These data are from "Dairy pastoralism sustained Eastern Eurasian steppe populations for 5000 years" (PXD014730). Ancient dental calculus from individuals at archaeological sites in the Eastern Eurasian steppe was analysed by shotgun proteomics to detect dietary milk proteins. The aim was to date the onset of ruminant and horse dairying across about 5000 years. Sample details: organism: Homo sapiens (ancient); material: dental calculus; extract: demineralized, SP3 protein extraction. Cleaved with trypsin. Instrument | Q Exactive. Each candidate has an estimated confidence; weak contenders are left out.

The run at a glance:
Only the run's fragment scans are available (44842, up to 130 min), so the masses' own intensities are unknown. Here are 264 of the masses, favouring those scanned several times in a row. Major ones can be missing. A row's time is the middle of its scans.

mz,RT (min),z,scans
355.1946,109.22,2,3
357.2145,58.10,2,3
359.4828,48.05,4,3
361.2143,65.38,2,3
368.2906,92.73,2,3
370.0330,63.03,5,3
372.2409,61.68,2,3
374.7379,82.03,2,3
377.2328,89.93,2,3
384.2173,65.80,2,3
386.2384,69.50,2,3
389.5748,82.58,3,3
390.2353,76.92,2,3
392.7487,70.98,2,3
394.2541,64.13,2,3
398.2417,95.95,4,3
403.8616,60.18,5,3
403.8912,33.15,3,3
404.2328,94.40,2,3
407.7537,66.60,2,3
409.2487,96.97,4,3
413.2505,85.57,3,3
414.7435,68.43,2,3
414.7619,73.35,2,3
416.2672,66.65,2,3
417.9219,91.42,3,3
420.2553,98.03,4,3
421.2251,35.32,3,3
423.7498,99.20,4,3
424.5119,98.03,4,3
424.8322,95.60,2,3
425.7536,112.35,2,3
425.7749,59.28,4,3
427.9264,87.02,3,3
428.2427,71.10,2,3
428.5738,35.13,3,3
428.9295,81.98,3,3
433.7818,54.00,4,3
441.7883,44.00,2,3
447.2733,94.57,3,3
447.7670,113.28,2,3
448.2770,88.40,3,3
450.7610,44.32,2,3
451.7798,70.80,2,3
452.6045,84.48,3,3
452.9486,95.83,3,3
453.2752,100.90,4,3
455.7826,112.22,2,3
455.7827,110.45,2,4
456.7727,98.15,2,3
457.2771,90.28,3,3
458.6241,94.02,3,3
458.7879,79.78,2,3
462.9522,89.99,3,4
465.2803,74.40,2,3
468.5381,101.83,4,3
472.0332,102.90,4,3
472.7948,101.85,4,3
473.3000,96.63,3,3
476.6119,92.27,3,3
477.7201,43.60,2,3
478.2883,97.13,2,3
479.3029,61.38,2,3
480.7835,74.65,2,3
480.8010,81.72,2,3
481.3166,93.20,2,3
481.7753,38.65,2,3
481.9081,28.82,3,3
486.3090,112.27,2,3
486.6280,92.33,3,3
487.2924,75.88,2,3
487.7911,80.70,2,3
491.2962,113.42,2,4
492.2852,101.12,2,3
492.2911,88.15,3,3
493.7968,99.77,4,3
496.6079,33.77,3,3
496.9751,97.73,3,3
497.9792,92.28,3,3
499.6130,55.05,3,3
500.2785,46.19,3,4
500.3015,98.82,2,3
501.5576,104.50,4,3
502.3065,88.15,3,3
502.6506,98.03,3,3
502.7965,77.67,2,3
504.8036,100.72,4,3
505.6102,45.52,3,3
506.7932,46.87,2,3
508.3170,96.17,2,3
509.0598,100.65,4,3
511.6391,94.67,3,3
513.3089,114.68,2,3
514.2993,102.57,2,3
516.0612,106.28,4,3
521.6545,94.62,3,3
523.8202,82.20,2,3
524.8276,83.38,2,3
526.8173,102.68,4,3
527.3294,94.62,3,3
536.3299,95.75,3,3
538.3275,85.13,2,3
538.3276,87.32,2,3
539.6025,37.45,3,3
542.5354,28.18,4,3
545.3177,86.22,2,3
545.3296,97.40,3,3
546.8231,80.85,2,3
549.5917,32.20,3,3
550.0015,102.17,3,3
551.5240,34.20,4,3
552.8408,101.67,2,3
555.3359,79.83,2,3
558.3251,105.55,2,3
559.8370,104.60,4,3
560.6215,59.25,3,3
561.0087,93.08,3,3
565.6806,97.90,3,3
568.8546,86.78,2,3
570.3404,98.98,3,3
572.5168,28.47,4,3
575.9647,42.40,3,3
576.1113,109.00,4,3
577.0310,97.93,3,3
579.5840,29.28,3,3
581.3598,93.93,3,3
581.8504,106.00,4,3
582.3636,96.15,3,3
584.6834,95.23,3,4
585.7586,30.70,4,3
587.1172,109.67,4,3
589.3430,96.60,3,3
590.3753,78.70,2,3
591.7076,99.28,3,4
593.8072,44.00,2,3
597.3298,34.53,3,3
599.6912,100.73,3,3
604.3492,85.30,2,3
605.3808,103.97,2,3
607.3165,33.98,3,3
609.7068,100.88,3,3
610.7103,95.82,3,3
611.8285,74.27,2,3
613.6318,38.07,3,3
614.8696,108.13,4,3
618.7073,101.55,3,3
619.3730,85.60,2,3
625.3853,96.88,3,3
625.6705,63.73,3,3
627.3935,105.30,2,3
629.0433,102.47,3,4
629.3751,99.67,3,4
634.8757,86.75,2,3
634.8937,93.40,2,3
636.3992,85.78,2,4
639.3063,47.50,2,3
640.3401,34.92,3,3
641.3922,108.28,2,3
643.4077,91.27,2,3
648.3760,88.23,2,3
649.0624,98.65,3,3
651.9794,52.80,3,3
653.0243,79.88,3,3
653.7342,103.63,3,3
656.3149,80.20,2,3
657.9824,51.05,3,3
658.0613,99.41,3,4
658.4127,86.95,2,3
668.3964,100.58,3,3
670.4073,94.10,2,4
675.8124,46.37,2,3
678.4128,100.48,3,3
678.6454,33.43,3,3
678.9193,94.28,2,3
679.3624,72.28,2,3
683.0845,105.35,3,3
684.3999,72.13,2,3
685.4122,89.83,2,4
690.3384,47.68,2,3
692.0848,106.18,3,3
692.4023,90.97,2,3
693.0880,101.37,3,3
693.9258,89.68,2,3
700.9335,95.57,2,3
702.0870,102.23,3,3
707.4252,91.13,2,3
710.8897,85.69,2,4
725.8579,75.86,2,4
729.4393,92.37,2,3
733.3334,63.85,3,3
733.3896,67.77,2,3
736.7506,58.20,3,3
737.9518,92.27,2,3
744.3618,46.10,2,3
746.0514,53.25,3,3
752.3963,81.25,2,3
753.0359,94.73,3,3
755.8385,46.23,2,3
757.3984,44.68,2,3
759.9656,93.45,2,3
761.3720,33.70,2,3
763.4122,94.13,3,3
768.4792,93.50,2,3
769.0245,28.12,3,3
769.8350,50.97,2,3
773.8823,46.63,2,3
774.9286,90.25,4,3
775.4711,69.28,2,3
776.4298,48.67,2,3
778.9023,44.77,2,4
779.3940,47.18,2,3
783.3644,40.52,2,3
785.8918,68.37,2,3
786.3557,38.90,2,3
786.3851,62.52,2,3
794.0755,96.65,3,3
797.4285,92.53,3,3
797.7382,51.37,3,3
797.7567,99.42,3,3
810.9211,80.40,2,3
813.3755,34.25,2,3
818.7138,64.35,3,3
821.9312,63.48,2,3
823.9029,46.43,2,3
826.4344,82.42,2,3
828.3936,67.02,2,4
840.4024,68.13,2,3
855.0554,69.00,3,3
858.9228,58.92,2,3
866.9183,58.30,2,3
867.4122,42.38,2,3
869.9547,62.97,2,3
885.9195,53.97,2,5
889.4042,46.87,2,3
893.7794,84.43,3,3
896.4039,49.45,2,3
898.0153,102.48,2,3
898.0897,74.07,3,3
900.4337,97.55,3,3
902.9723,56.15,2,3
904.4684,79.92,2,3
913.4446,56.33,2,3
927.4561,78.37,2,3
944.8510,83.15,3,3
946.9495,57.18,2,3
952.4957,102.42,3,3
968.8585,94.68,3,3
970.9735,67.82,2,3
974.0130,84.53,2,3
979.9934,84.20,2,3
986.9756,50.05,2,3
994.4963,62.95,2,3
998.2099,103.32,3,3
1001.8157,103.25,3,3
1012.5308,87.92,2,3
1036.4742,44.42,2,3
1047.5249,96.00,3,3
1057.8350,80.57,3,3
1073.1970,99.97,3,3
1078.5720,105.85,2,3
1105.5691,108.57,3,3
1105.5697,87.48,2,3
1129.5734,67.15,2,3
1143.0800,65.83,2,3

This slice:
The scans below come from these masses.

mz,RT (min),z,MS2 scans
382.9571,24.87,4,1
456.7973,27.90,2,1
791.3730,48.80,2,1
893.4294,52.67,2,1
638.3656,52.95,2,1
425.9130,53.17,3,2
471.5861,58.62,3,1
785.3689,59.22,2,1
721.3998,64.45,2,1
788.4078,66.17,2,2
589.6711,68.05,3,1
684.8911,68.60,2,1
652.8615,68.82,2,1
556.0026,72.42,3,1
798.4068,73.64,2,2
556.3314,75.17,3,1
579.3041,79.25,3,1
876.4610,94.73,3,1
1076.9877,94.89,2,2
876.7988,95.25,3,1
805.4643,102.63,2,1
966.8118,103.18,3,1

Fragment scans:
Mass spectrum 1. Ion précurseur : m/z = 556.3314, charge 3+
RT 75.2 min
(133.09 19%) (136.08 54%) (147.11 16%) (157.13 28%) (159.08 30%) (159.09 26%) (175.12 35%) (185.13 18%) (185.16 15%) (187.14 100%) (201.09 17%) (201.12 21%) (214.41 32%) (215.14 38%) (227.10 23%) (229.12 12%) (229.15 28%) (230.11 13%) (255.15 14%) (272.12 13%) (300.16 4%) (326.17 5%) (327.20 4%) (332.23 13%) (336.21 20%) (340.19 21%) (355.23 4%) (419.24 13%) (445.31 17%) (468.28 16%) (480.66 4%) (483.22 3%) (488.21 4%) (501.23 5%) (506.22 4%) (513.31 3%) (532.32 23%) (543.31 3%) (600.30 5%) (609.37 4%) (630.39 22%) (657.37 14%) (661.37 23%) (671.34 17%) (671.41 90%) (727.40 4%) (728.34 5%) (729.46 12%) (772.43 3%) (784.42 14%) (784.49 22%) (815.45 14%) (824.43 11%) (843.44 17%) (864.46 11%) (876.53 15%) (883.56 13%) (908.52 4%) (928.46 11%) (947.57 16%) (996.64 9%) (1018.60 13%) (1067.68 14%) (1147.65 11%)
Proposed peptide: TGAAQ[+0.9840]AVALVLPELKGK (confidence 50%) or TGAAQ[+0.9840]AVALVIPELKGK (confidence 50%)
Leucine and isoleucine cannot be told apart here.
Fragment assignments (best match): 147.11 y1, 159.08 b2, 230.11 b3, 272.12 AAQ[+0.9840] internal, 300.16 Q[+0.9840]AV internal, 327.20 y6-H2O 2+, 332.23 y3, 336.21 y6 2+, 340.19 LPE internal, 355.23 AVAL internal, 445.31 y4, 468.28 PELK internal, 483.22 b6-H2O, 501.23 b6, 600.30 b7, 671.34 b8, 671.41 y6, 784.42 b9, 784.49 y7, 883.56 y8, 996.64 y9, 1067.68 y10

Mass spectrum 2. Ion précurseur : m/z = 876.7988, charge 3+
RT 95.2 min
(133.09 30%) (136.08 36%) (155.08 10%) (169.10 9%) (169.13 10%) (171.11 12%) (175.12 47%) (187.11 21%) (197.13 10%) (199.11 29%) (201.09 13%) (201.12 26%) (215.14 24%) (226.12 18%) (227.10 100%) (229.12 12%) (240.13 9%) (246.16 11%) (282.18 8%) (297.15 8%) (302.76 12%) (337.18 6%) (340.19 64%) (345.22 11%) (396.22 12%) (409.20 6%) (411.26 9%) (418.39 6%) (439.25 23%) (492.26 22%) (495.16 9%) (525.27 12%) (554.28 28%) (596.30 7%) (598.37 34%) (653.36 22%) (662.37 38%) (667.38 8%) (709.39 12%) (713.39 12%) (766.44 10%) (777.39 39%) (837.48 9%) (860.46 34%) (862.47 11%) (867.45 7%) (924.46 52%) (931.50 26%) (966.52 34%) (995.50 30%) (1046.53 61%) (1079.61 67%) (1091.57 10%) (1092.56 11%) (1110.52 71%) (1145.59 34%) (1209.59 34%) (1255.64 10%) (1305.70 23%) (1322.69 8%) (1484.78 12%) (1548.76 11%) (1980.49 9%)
Proposed peptide: IEKPQAVEALPEIVDAFDGIM[+15.9949]VAR isolated at M+1 (confidence 99%)
Fragment assignments: 171.11 AV internal, 175.12 y1, 199.11 PE-CO internal, 201.09 EA internal, 201.12 VE-CO internal, 215.14 a2, 226.12 PQ internal, 227.10 PE internal, 229.12 VE internal, 246.16 y2, 282.18 ALP internal, 297.15 PQA internal, 340.19 LPE internal, 345.22 y3, 396.22 PQAV internal, 439.25 PEIV internal, 492.26 y4, 525.27 PQAVE internal, 554.28 PEIVD internal, 596.30 PQAVEA internal, 598.37 y6-CH4SO, 653.36 b12 2+, 662.37 y6, 667.38 b6, 713.39 y7-CH4SO, 766.44 b7, 777.39 y7, 860.46 y8-CH4SO, 924.46 y8, 931.50 y9-CH4SO, 966.52 b9, 995.50 y9, 1046.53 y10-CH4SO, 1079.61 b10, 1110.52 y10, 1145.59 y11-CH4SO, 1209.59 y11, 1305.70 b12, 1484.78 y14-CH4SO, 1548.76 y14

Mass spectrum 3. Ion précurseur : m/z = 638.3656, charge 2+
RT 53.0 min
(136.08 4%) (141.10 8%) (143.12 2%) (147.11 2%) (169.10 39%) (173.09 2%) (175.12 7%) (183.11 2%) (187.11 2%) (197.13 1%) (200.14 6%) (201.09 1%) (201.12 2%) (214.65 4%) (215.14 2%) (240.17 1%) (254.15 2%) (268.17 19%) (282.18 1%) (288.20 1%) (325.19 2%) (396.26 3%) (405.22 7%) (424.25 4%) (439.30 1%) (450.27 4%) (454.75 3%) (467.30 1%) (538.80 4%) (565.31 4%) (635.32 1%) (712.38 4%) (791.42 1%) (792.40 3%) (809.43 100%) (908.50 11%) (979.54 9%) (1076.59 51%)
Proposed peptide: AKPAVPFGGIYR (confidence 99%)
Fragment assignments: 136.08 imm Y, 141.10 PA-CO internal, 169.10 PA internal, 175.12 y1, 183.11 b2-NH3, 197.13 VP internal, 200.14 b2, 268.17 PAV internal, 396.26 KPAV internal, 405.22 y7 2+, 439.30 a5, 450.27 b5-NH3, 454.75 y8 2+, 467.30 b5, 538.80 y10 2+, 565.31 y5, 635.32 PFGGIY internal, 712.38 y6, 792.40 y7-NH3, 809.43 y7, 908.50 y8, 979.54 y9, 1076.59 y10

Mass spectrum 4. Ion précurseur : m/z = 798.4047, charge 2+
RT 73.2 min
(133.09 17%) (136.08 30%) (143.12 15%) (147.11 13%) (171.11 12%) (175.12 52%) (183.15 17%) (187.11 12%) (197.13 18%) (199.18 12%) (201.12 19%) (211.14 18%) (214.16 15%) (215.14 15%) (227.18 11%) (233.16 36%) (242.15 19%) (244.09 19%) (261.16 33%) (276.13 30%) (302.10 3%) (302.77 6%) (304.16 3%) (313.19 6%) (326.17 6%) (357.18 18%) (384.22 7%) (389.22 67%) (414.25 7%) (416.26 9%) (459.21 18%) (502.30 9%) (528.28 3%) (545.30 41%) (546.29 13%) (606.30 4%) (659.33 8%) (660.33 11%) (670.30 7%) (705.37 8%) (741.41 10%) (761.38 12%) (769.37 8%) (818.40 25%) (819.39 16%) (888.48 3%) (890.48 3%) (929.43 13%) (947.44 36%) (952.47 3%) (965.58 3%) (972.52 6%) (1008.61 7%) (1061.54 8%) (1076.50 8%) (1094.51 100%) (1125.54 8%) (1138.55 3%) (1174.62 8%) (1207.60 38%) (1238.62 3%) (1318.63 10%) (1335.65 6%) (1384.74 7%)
Proposed peptide: not identified

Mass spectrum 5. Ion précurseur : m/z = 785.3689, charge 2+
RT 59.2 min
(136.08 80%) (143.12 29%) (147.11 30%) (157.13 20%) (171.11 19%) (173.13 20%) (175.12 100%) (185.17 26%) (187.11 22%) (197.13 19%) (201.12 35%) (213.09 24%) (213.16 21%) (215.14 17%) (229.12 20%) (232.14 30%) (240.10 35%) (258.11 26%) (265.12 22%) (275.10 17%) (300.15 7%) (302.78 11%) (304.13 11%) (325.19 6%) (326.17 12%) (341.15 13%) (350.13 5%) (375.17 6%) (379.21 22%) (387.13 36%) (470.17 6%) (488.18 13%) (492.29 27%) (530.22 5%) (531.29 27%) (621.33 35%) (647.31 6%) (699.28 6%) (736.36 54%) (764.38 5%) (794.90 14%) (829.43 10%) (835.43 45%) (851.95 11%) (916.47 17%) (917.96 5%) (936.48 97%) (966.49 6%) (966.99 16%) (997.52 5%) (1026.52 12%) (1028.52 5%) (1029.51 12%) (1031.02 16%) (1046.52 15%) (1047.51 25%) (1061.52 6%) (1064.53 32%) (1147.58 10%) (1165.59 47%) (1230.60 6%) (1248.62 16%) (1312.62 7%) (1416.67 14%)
Proposed peptide: EQM[+15.9949]TQTVDELFGR (confidence 99%)
Fragment assignments: 173.13 TV-CO internal, 175.12 y1, 201.12 TV internal, 232.14 y2, 240.10 b2-H2O, 258.11 b2, 341.15 b3-CH4SO, 379.21 y3, 387.13 b3-H2O, 488.18 b4-H2O, 492.29 y4, 621.33 y5, 736.36 y6, 835.43 y7, 936.48 y8, 1046.52 y9-H2O, 1047.51 y9-NH3, 1064.53 y9, 1147.58 y10-H2O, 1165.59 y10, 1248.62 y11-CH4SO, 1312.62 y11

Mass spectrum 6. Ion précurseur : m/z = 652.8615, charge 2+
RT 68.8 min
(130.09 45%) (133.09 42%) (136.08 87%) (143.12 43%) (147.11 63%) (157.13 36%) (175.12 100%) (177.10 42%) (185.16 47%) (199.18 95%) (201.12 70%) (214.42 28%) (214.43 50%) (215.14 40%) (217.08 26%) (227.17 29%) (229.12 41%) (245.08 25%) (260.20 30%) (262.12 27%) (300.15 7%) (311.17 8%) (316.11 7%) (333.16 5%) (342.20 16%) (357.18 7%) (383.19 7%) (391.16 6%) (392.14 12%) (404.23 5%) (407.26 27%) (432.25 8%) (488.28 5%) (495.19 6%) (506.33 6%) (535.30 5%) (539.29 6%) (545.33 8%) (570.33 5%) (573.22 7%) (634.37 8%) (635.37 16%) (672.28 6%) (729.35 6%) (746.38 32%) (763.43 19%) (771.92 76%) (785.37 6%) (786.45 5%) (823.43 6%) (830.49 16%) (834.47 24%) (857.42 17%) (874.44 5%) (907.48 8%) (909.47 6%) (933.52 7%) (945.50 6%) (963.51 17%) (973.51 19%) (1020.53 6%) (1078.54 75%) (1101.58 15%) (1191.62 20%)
Proposed peptide: ILDQ[+0.9840]AQEVLFK (confidence 98%)
Fragment assignments: 130.09 y1-NH3, 147.11 y1, 199.18 a2, 227.17 b2, 316.11 DQ[+0.9840]A internal, 342.20 b3, 357.18 QEV internal, 407.26 y3, 506.33 y4, 635.37 y5, 763.43 y6, 834.47 y7, 945.50 y8-H2O, 963.51 y8, 1078.54 y9, 1191.62 y10

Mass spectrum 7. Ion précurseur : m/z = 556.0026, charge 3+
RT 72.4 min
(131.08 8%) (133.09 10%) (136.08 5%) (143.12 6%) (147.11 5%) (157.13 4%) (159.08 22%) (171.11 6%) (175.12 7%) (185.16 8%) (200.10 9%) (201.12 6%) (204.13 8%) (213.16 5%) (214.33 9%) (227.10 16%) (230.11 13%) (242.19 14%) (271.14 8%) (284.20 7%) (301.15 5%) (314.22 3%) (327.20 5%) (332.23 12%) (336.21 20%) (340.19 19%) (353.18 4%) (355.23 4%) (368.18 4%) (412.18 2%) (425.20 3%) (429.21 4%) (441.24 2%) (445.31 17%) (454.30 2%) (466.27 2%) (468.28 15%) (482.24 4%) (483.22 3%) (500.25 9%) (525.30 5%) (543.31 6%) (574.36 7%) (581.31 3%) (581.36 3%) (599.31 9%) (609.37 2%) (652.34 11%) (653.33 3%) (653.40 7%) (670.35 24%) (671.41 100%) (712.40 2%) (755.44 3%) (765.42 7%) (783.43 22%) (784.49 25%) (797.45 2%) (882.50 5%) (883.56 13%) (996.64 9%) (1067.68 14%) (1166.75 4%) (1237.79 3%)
Proposed peptide: TGAAQAVALVLPELKGK (confidence 50%) or TGAAQAVALVIPELKGK (confidence 50%)
Leucine and isoleucine cannot be told apart here.
Fragment assignments (best match): 131.08 a2, 143.12 AV-CO internal, 147.11 y1, 159.08 b2, 171.11 AV internal, 185.16 LV-CO internal, 200.10 AQ internal, 204.13 y2, 213.16 LV internal, 227.10 PE internal, 230.11 b3, 242.19 LK internal, 271.14 AAQ internal, 284.20 VAL internal, 301.15 b4, 314.22 y3-H2O, 327.20 y6-H2O 2+, 332.23 y3, 336.21 y6 2+, 340.19 LPE internal, 355.23 AVAL internal, 412.18 b5-NH3, 429.21 b5, 445.31 y4, 468.28 PELK internal, 482.24 b6-H2O, 483.22 b6-NH3, 500.25 b6, 525.30 PELKG internal, 574.36 y5, 581.31 b7-H2O, 599.31 b7, 652.34 b8-H2O, 653.40 y6-H2O, 670.35 b8, 671.41 y6, 755.44 a9, 765.42 b9-H2O, 783.43 b9, 784.49 y7, 882.50 b10, 883.56 y8, 996.64 y9, 1067.68 y10, 1166.75 y11, 1237.79 y12

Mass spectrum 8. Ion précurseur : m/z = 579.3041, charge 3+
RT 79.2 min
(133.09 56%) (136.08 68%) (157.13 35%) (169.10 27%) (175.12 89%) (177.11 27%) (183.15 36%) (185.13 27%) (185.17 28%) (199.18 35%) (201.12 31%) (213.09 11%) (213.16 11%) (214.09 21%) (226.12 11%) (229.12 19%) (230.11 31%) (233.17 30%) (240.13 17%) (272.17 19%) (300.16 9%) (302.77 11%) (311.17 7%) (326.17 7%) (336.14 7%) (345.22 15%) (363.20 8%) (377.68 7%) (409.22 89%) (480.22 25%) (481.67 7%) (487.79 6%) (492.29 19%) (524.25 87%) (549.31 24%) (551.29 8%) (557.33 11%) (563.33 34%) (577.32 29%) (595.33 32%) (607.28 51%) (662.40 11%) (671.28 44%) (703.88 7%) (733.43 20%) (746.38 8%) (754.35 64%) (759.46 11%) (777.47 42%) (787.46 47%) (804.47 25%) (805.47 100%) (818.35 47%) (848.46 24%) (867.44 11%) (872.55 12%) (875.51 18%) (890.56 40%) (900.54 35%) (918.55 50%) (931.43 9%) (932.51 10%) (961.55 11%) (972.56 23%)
Proposed peptide: THGVSLPLIFM[+15.9949]DSFR (confidence 90%)
Fragment assignments: 175.12 y1, 336.14 y5 2+, 409.22 y3, 524.25 y4, 607.28 y5-CH4SO, 671.28 y5, 754.35 y6-CH4SO, 818.35 y6, 867.44 y7-CH4SO, 900.54 b9-H2O, 931.43 y7

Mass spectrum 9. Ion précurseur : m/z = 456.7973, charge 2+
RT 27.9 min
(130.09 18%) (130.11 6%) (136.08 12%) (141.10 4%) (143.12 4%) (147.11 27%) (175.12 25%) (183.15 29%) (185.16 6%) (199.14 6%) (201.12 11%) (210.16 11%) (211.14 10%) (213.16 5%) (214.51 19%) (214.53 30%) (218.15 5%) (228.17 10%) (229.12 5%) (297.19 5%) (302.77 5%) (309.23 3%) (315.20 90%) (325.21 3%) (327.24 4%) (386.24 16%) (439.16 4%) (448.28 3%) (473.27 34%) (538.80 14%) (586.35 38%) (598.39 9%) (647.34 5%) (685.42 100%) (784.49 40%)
Proposed peptide: KVVISAPAK (confidence 99%)
Fragment assignments: 130.09 y1-NH3, 147.11 y1, 185.16 VI-CO internal, 199.14 VV internal, 201.12 y2-NH3, 210.16 b2-H2O, 211.14 b2-NH3, 213.16 VI internal, 218.15 y2, 228.17 b2, 297.19 y3-H2O, 309.23 b3-H2O, 315.20 y3, 327.24 b3, 386.24 y4, 448.28 precursor-NH3 2+, 473.27 y5, 586.35 y6, 598.39 b6, 685.42 y7, 784.49 y8

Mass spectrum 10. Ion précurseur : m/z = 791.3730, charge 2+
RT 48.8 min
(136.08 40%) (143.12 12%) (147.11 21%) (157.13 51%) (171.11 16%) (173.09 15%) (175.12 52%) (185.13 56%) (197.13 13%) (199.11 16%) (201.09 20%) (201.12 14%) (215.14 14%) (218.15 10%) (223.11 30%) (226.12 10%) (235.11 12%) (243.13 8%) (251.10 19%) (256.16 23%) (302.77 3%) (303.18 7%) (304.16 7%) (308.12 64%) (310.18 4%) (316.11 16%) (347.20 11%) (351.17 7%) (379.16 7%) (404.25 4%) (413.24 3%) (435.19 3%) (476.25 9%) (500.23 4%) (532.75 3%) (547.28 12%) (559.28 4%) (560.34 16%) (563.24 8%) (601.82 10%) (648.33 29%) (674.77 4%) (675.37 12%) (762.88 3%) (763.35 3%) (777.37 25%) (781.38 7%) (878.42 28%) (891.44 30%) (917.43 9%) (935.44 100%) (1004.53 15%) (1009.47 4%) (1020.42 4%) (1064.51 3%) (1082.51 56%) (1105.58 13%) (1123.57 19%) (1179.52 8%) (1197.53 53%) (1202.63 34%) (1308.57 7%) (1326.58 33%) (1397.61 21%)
Proposed peptide: ALAEDFGTETAEATR (confidence 99%)
Fragment assignments: 157.13 a2, 173.09 TA internal, 175.12 y1, 185.13 b2, 201.09 AE internal, 256.16 b3, 316.11 AED internal, 347.20 y3, 435.19 FGTE internal, 476.25 y4, 500.23 b5, 532.75 y10-H2O 2+, 547.28 y5, 648.33 y6, 777.37 y7, 878.42 y8, 917.43 y9-H2O, 935.44 y9, 1064.51 y10-H2O, 1082.51 y10, 1179.52 y11-H2O, 1197.53 y11, 1308.57 y12-H2O, 1326.58 y12, 1397.61 y13

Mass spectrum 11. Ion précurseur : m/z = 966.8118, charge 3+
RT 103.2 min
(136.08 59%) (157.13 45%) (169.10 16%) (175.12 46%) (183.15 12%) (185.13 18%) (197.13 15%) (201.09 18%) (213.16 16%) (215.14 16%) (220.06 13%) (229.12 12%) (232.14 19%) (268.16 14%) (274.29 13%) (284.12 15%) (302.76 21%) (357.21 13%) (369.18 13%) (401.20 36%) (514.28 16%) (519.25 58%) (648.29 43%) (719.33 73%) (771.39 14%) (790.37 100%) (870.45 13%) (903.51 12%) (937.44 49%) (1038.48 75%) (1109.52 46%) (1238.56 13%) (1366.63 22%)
Proposed peptide: AITDLAEGVYDGLTLGAEATFAAEGTEGR (confidence 99%)
Fragment assignments: 136.08 imm Y, 157.13 a2, 175.12 y1, 185.13 b2, 197.13 IT-H2O internal, 201.09 AE internal, 215.14 IT internal, 229.12 DL internal, 232.14 y2, 268.16 b3-H2O, 401.20 b4, 514.28 b5, 519.25 y5, 648.29 y6, 719.33 y7, 771.39 b8, 790.37 y8, 870.45 b9, 937.44 y9, 1038.48 y10, 1109.52 y11, 1238.56 y12, 1366.63 y14

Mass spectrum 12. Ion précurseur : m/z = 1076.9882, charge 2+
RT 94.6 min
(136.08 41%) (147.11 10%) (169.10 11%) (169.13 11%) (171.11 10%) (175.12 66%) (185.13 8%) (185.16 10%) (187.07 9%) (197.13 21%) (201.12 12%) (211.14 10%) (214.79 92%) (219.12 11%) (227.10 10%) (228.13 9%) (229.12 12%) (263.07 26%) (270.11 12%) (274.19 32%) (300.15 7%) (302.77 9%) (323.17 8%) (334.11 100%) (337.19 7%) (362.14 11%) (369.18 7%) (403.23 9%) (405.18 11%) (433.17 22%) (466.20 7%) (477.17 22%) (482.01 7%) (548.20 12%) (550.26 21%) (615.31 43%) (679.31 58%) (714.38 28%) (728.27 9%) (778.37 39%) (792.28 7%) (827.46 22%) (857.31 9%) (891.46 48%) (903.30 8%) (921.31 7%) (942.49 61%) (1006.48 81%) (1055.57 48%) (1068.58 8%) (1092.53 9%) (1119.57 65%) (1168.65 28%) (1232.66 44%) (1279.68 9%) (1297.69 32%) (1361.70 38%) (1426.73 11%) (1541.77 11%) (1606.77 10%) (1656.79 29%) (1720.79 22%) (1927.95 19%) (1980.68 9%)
Proposed peptide: ADMVEDEELLDLVEM[+15.9949]EVR isolated at M+2 (confidence 90%)
Fragment assignments: 175.12 y1, 187.07 b2, 274.19 y2, 403.23 y3, 550.26 y4, 615.31 y5-CH4SO, 679.31 y5, 714.38 y6-CH4SO, 778.37 y6, 827.46 y7-CH4SO, 891.46 y7, 942.49 y8-CH4SO, 1006.48 y8, 1055.57 y9-CH4SO, 1119.57 y9, 1168.65 y10-CH4SO, 1232.66 y10, 1297.69 y11-CH4SO, 1361.70 y11, 1426.73 y12-CH4SO, 1541.77 y13-CH4SO

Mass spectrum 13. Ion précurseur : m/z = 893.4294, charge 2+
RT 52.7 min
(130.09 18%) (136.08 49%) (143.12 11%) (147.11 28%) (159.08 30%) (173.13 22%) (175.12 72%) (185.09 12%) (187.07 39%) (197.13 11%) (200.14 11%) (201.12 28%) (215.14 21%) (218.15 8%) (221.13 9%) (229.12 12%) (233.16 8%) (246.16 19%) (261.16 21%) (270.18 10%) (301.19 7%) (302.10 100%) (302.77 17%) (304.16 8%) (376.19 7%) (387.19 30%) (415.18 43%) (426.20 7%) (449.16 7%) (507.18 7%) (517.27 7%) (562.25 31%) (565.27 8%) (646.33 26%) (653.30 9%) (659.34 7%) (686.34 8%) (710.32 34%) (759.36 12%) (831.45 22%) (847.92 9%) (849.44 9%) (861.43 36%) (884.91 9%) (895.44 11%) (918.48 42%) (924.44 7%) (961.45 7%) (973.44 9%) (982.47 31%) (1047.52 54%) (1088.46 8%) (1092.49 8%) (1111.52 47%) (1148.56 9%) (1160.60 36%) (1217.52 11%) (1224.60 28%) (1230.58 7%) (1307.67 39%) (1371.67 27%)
Proposed peptide: DADIFIESGKGPM[+15.9949]YAR (confidence 99%)
Fragment assignments: 136.08 imm Y, 159.08 a2, 175.12 y1, 187.07 b2, 201.12 DI-CO internal, 229.12 DI internal, 233.16 IF-CO internal, 246.16 y2, 261.16 IF internal, 302.10 b3, 376.19 DIF internal, 387.19 a4, 415.18 b4, 562.25 b5, 646.33 y6-CH4SO, 653.30 y5, 686.34 y12 2+, 710.32 y6, 831.45 y8-CH4SO, 861.43 precursor-CH4SO 2+, 884.91 precursor-NH3 2+, 895.44 y8, 918.48 y9-CH4SO, 982.47 y9, 1047.52 y10-CH4SO, 1111.52 y10, 1160.60 y11-CH4SO, 1224.60 y11, 1307.67 y12-CH4SO, 1371.67 y12

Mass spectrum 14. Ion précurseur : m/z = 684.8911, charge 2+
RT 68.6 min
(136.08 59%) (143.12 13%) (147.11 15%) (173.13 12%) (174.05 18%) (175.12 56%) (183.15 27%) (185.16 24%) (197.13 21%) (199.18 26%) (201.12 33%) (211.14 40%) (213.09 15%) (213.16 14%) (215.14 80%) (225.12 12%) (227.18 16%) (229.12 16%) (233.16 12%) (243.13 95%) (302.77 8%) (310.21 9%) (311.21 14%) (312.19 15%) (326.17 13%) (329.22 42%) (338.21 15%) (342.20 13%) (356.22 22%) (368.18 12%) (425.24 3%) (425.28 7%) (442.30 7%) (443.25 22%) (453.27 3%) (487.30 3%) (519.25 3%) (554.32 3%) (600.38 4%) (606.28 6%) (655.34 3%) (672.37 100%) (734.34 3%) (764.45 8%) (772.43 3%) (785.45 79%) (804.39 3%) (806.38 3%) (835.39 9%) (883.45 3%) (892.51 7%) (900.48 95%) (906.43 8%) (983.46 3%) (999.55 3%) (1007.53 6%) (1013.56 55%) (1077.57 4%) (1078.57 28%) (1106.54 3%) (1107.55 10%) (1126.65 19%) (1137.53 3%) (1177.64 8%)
Proposed peptide: EIILN[+0.9840]LPATVER (confidence 50%) or EIIIN[+0.9840]LPATVER (confidence 50%)
Leucine and isoleucine cannot be told apart here.
Fragment assignments (best match): 173.13 TV-CO internal, 175.12 y1, 183.15 LP-CO internal, 199.18 II-CO internal, 201.12 TV internal, 211.14 LP internal, 215.14 a2, 225.12 b2-H2O, 227.18 II internal, 229.12 LN[+0.9840] internal, 243.13 b2, 326.17 N[+0.9840]LP internal, 338.21 b3-H2O, 342.20 ILN[+0.9840] internal, 356.22 b3, 655.34 y6-NH3, 672.37 y6, 785.45 y7, 883.45 y8-NH3, 900.48 y8, 1013.56 y9, 1126.65 y10, 1177.64 b11-NH3

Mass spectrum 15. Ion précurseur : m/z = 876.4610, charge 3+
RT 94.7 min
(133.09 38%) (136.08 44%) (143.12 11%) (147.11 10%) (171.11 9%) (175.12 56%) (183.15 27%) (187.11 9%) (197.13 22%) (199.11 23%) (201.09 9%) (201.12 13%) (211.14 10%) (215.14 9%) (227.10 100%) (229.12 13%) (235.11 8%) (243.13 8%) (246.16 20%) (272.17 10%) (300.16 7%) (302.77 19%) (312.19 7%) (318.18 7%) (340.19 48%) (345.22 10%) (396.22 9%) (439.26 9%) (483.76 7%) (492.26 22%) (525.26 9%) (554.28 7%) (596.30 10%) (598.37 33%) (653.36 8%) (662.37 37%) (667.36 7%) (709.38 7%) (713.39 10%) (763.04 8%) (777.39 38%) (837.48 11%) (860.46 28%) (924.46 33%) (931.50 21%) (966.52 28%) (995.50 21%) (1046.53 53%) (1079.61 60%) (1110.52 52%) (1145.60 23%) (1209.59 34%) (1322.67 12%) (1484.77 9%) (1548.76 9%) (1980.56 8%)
Proposed peptide: IEKPQAVEALPEIVDAFDGIM[+15.9949]VAR (confidence 99%)
Fragment assignments: 143.12 AV-CO internal, 171.11 AV internal, 175.12 y1, 183.15 LP-CO internal, 199.11 PE-CO internal, 201.09 EA internal, 201.12 VE-CO internal, 211.14 LP internal, 215.14 a2, 227.10 PE internal, 229.12 VE internal, 243.13 b2, 246.16 y2, 300.16 AVE internal, 340.19 LPE internal, 345.22 y3, 396.22 PQAV internal, 439.26 PEIV internal, 483.76 b9 2+, 492.26 y4, 525.26 PQAVE internal, 554.28 PEIVD internal, 596.30 y11-H2O 2+, 598.37 y6-CH4SO, 653.36 b12 2+, 662.37 y6, 713.39 y7-CH4SO, 777.39 y7, 860.46 y8-CH4SO, 924.46 y8, 931.50 y9-CH4SO, 966.52 b9, 995.50 y9, 1079.61 b10, 1110.52 y10, 1145.60 y11-CH4SO, 1209.59 y11, 1322.67 y12, 1484.77 y14-CH4SO, 1548.76 y14

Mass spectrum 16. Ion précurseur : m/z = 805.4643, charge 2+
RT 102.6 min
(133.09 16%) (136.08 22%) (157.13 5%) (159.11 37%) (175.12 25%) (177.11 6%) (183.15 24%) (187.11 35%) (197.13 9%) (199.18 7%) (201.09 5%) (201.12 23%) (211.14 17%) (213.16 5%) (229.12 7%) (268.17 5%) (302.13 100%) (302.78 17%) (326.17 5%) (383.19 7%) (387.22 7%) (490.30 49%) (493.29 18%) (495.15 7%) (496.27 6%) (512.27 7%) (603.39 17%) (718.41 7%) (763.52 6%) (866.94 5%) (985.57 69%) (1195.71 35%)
Proposed peptide: SVDLPIPGIDLPFVK (confidence 99%)
Fragment assignments: 159.11 a2, 183.15 LP-CO internal, 187.11 b2, 201.12 DL-CO internal, 211.14 LP internal, 229.12 DL internal, 268.17 IPG internal, 302.13 b3, 326.17 DLP internal, 383.19 PGID internal, 490.30 y4, 493.29 y9 2+, 496.27 PGIDL internal, 512.27 b5, 603.39 y5, 718.41 y6, 985.57 y9, 1195.71 y11

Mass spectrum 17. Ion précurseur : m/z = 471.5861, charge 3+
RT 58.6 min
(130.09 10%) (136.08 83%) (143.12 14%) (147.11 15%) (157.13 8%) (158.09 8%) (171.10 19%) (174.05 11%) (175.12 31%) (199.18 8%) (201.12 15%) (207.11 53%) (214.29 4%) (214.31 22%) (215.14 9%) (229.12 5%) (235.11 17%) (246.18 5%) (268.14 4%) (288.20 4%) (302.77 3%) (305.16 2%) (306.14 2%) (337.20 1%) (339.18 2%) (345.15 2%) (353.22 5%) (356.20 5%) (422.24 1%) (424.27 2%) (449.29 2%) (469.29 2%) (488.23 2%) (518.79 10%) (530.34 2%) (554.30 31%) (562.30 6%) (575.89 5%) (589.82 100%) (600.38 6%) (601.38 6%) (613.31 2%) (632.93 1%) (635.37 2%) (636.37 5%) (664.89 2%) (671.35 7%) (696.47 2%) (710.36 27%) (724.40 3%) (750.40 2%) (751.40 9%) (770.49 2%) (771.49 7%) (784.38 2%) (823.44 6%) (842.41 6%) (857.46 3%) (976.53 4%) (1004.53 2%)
Proposed peptide: AYAAGRIPGSFFR (confidence 99%)
Fragment assignments: 136.08 imm Y, 158.09 y1-NH3, 175.12 y1, 207.11 a2, 235.11 b2, 305.16 y2-NH3, 306.14 b3, 356.20 AAGR internal, 424.27 GRIP internal, 518.79 y9 2+, 554.30 y10 2+, 589.82 y11 2+, 613.31 y5, 671.35 y12 2+, 710.36 y6, 823.44 y7, 857.46 b9

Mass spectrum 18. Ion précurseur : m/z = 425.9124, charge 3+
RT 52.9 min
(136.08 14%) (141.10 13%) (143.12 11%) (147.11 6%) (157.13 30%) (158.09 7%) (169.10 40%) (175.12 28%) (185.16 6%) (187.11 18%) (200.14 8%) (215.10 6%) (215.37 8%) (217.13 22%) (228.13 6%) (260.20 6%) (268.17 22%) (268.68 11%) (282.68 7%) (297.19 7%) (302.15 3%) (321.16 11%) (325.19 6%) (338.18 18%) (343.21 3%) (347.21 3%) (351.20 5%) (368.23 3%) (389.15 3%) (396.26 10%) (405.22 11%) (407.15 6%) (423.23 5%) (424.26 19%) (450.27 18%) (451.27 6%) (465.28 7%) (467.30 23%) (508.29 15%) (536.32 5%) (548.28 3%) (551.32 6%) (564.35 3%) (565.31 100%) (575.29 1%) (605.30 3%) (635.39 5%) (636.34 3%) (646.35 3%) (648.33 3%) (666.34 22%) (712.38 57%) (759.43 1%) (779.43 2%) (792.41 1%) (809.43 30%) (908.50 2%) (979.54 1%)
Same neutral mass as scan 3, at another charge and at about the same time. The peaks in common include that scan's b5, y1, y5, y6, y7, y7 2+, y8 and y9.
Proposed peptide: AKPAVPFGGIYR (confidence 99%)
Fragment assignments: 136.08 imm Y, 141.10 PA-CO internal, 158.09 y1-NH3, 169.10 PA internal, 175.12 y1, 200.14 b2, 228.13 GGI internal, 268.17 PAV internal, 282.68 b6 2+, 297.19 b3, 302.15 PFG internal, 321.16 y2-NH3, 338.18 y2, 347.21 b7-H2O 2+, 351.20 b4-NH3, 368.23 b4, 396.26 KPAV internal, 405.22 y7 2+, 450.27 b5-NH3, 451.27 y3, 467.30 b5, 508.29 y4, 548.28 y5-NH3, 564.35 b6, 565.31 y5, 712.38 y6, 792.41 y7-NH3, 809.43 y7, 908.50 y8, 979.54 y9

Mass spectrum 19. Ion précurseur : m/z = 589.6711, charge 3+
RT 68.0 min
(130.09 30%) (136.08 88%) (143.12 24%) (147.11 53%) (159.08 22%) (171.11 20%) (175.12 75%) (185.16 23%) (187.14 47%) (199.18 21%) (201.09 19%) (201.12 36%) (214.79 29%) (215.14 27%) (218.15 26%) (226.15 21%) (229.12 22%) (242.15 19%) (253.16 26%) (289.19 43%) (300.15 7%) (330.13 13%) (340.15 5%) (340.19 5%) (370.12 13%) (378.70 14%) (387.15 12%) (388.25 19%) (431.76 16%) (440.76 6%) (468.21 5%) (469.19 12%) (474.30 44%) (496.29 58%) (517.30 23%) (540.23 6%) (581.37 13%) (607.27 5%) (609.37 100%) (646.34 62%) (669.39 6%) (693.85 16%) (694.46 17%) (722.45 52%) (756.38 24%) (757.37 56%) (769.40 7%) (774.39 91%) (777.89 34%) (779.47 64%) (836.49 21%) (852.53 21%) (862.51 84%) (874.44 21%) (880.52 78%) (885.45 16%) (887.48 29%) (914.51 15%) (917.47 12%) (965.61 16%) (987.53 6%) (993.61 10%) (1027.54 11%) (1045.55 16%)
Proposed peptide: LRPEILGTIQEEVAAK (confidence 99%)
Fragment assignments: 130.09 y1-NH3, 143.12 LG-CO internal, 147.11 y1, 159.08 GT internal, 171.11 LG internal, 175.12 b3-H2O 2+, 187.14 TI-CO internal, 201.12 y2-NH3, 215.14 TI internal, 218.15 y2, 229.12 EV internal, 242.15 IQ internal, 253.16 b2-NH3, 289.19 y3, 300.15 EVA internal, 340.19 PEI internal, 378.70 y7-H2O 2+, 387.15 QEE internal, 388.25 y4, 431.76 b8-H2O 2+, 440.76 b8 2+, 496.29 b4, 517.30 y5, 581.37 a5, 609.37 b5, 646.34 y6, 694.46 a6, 722.45 b6, 756.38 y7-H2O, 757.37 y7-NH3, 774.39 y7, 779.47 b7, 852.53 a8, 862.51 b8-H2O, 880.52 b8, 887.48 y8, 965.61 a9, 993.61 b9, 1027.54 y10-H2O, 1045.55 y10

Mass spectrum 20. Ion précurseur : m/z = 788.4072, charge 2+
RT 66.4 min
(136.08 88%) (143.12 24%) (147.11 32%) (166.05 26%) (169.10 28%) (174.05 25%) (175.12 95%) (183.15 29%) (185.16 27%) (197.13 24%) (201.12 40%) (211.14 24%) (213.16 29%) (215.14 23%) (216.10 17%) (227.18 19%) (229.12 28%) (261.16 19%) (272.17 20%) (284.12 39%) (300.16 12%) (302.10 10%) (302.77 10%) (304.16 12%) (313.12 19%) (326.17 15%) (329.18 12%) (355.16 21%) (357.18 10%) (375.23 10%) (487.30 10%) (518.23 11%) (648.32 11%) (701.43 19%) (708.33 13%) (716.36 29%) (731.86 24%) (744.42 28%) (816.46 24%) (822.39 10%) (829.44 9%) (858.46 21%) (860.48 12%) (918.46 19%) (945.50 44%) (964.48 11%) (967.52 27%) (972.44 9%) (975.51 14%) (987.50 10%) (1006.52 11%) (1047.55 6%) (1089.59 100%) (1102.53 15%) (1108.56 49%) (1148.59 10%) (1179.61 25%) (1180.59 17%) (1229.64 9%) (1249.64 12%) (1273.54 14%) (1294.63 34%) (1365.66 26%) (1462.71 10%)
Proposed peptide: IPADAYEDTLAQLR (confidence 99%)
Fragment assignments: 136.08 imm Y, 175.12 y1, 183.15 a2, 211.14 b2, 284.12 PAD internal, 355.16 PADA internal, 487.30 y4, 518.23 PADAY internal, 701.43 y6, 731.86 y13 2+, 816.46 y7, 945.50 y8, 1108.56 y9, 1179.61 y10, 1294.63 y11, 1365.66 y12, 1462.71 y13

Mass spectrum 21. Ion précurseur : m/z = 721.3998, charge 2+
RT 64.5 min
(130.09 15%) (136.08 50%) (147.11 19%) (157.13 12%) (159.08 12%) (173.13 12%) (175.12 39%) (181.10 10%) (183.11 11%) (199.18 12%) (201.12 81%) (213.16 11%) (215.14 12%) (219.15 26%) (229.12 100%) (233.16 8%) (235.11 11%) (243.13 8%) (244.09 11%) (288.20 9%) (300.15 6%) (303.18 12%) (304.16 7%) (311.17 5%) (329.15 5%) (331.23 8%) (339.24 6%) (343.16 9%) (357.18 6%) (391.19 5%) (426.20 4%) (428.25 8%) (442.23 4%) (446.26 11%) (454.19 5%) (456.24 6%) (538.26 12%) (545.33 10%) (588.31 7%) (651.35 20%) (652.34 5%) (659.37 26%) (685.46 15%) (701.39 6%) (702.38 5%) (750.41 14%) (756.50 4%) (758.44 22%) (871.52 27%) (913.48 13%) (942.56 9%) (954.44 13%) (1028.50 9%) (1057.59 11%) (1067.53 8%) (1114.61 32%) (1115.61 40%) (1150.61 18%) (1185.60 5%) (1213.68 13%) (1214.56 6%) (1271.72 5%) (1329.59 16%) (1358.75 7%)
Proposed peptide: VEVGDALVNVDLAK (confidence 99%)
Fragment assignments: 130.09 y1-NH3, 147.11 y1, 201.12 a2, 213.16 LV internal, 229.12 b2, 244.09 GDA internal, 300.15 DAL internal, 329.15 NVD internal, 331.23 y3, 343.16 VGDA internal, 357.18 GDAL internal, 428.25 y4-H2O, 442.23 NVDL internal, 446.26 y4, 545.33 y5, 659.37 y6, 758.44 y7, 871.52 y8, 942.56 y9, 1057.59 y10, 1114.61 y11, 1115.61 y11 M+1, 1213.68 y12

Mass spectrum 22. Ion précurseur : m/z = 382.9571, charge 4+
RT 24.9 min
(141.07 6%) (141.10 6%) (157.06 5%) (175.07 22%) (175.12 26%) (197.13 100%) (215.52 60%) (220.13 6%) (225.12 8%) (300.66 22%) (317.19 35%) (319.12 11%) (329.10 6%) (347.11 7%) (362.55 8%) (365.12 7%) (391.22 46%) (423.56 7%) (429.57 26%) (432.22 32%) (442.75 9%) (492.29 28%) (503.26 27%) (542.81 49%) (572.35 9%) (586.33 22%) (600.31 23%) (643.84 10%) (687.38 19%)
Proposed peptide: ELDSTVRKPADAAR (confidence 99%)
Fragment assignments: 175.12 y1, 225.12 b2-H2O, 300.66 y6 2+, 317.19 y3, 391.22 y11 3+, 429.57 y12 3+, 432.22 y4, 442.75 y8 2+, 492.29 y9 2+, 503.26 y5, 542.81 y10 2+, 586.33 y11 2+, 600.31 y6, 643.84 y12 2+

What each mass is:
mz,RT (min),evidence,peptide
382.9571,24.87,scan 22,ELDSTVRKPADAAR
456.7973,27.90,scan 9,KVVISAPAK
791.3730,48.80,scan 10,ALAEDFGTETAEATR
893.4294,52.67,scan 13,DADIFIESGKGPM[+15.9949]YAR
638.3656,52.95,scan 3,AKPAVPFGGIYR
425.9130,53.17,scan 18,AKPAVPFGGIYR
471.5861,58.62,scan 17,AYAAGRIPGSFFR
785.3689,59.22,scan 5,EQM[+15.9949]TQTVDELFGR
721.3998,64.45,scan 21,VEVGDALVNVDLAK
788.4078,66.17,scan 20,IPADAYEDTLAQLR
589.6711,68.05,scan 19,LRPEILGTIQEEVAAK
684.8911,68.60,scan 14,EIILN[+0.9840]LPATVER (I or L uncertain)
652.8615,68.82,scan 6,ILDQ[+0.9840]AQEVLFK
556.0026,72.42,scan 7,TGAAQAVALVLPELKGK (I or L uncertain)
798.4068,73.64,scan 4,unassigned
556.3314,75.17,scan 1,TGAAQ[+0.9840]AVALVLPELKGK (I or L uncertain)
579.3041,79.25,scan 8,THGVSLPLIFM[+15.9949]DSFR
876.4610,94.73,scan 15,IEKPQAVEALPEIVDAFDGIM[+15.9949]VAR
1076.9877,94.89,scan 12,ADMVEDEELLDLVEM[+15.9949]EVR isolated at M+2
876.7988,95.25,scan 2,IEKPQAVEALPEIVDAFDGIM[+15.9949]VAR isolated at M+1
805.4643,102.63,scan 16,SVDLPIPGIDLPFVK
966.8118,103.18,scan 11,AITDLAEGVYDGLTLGAEATFAAEGTEGR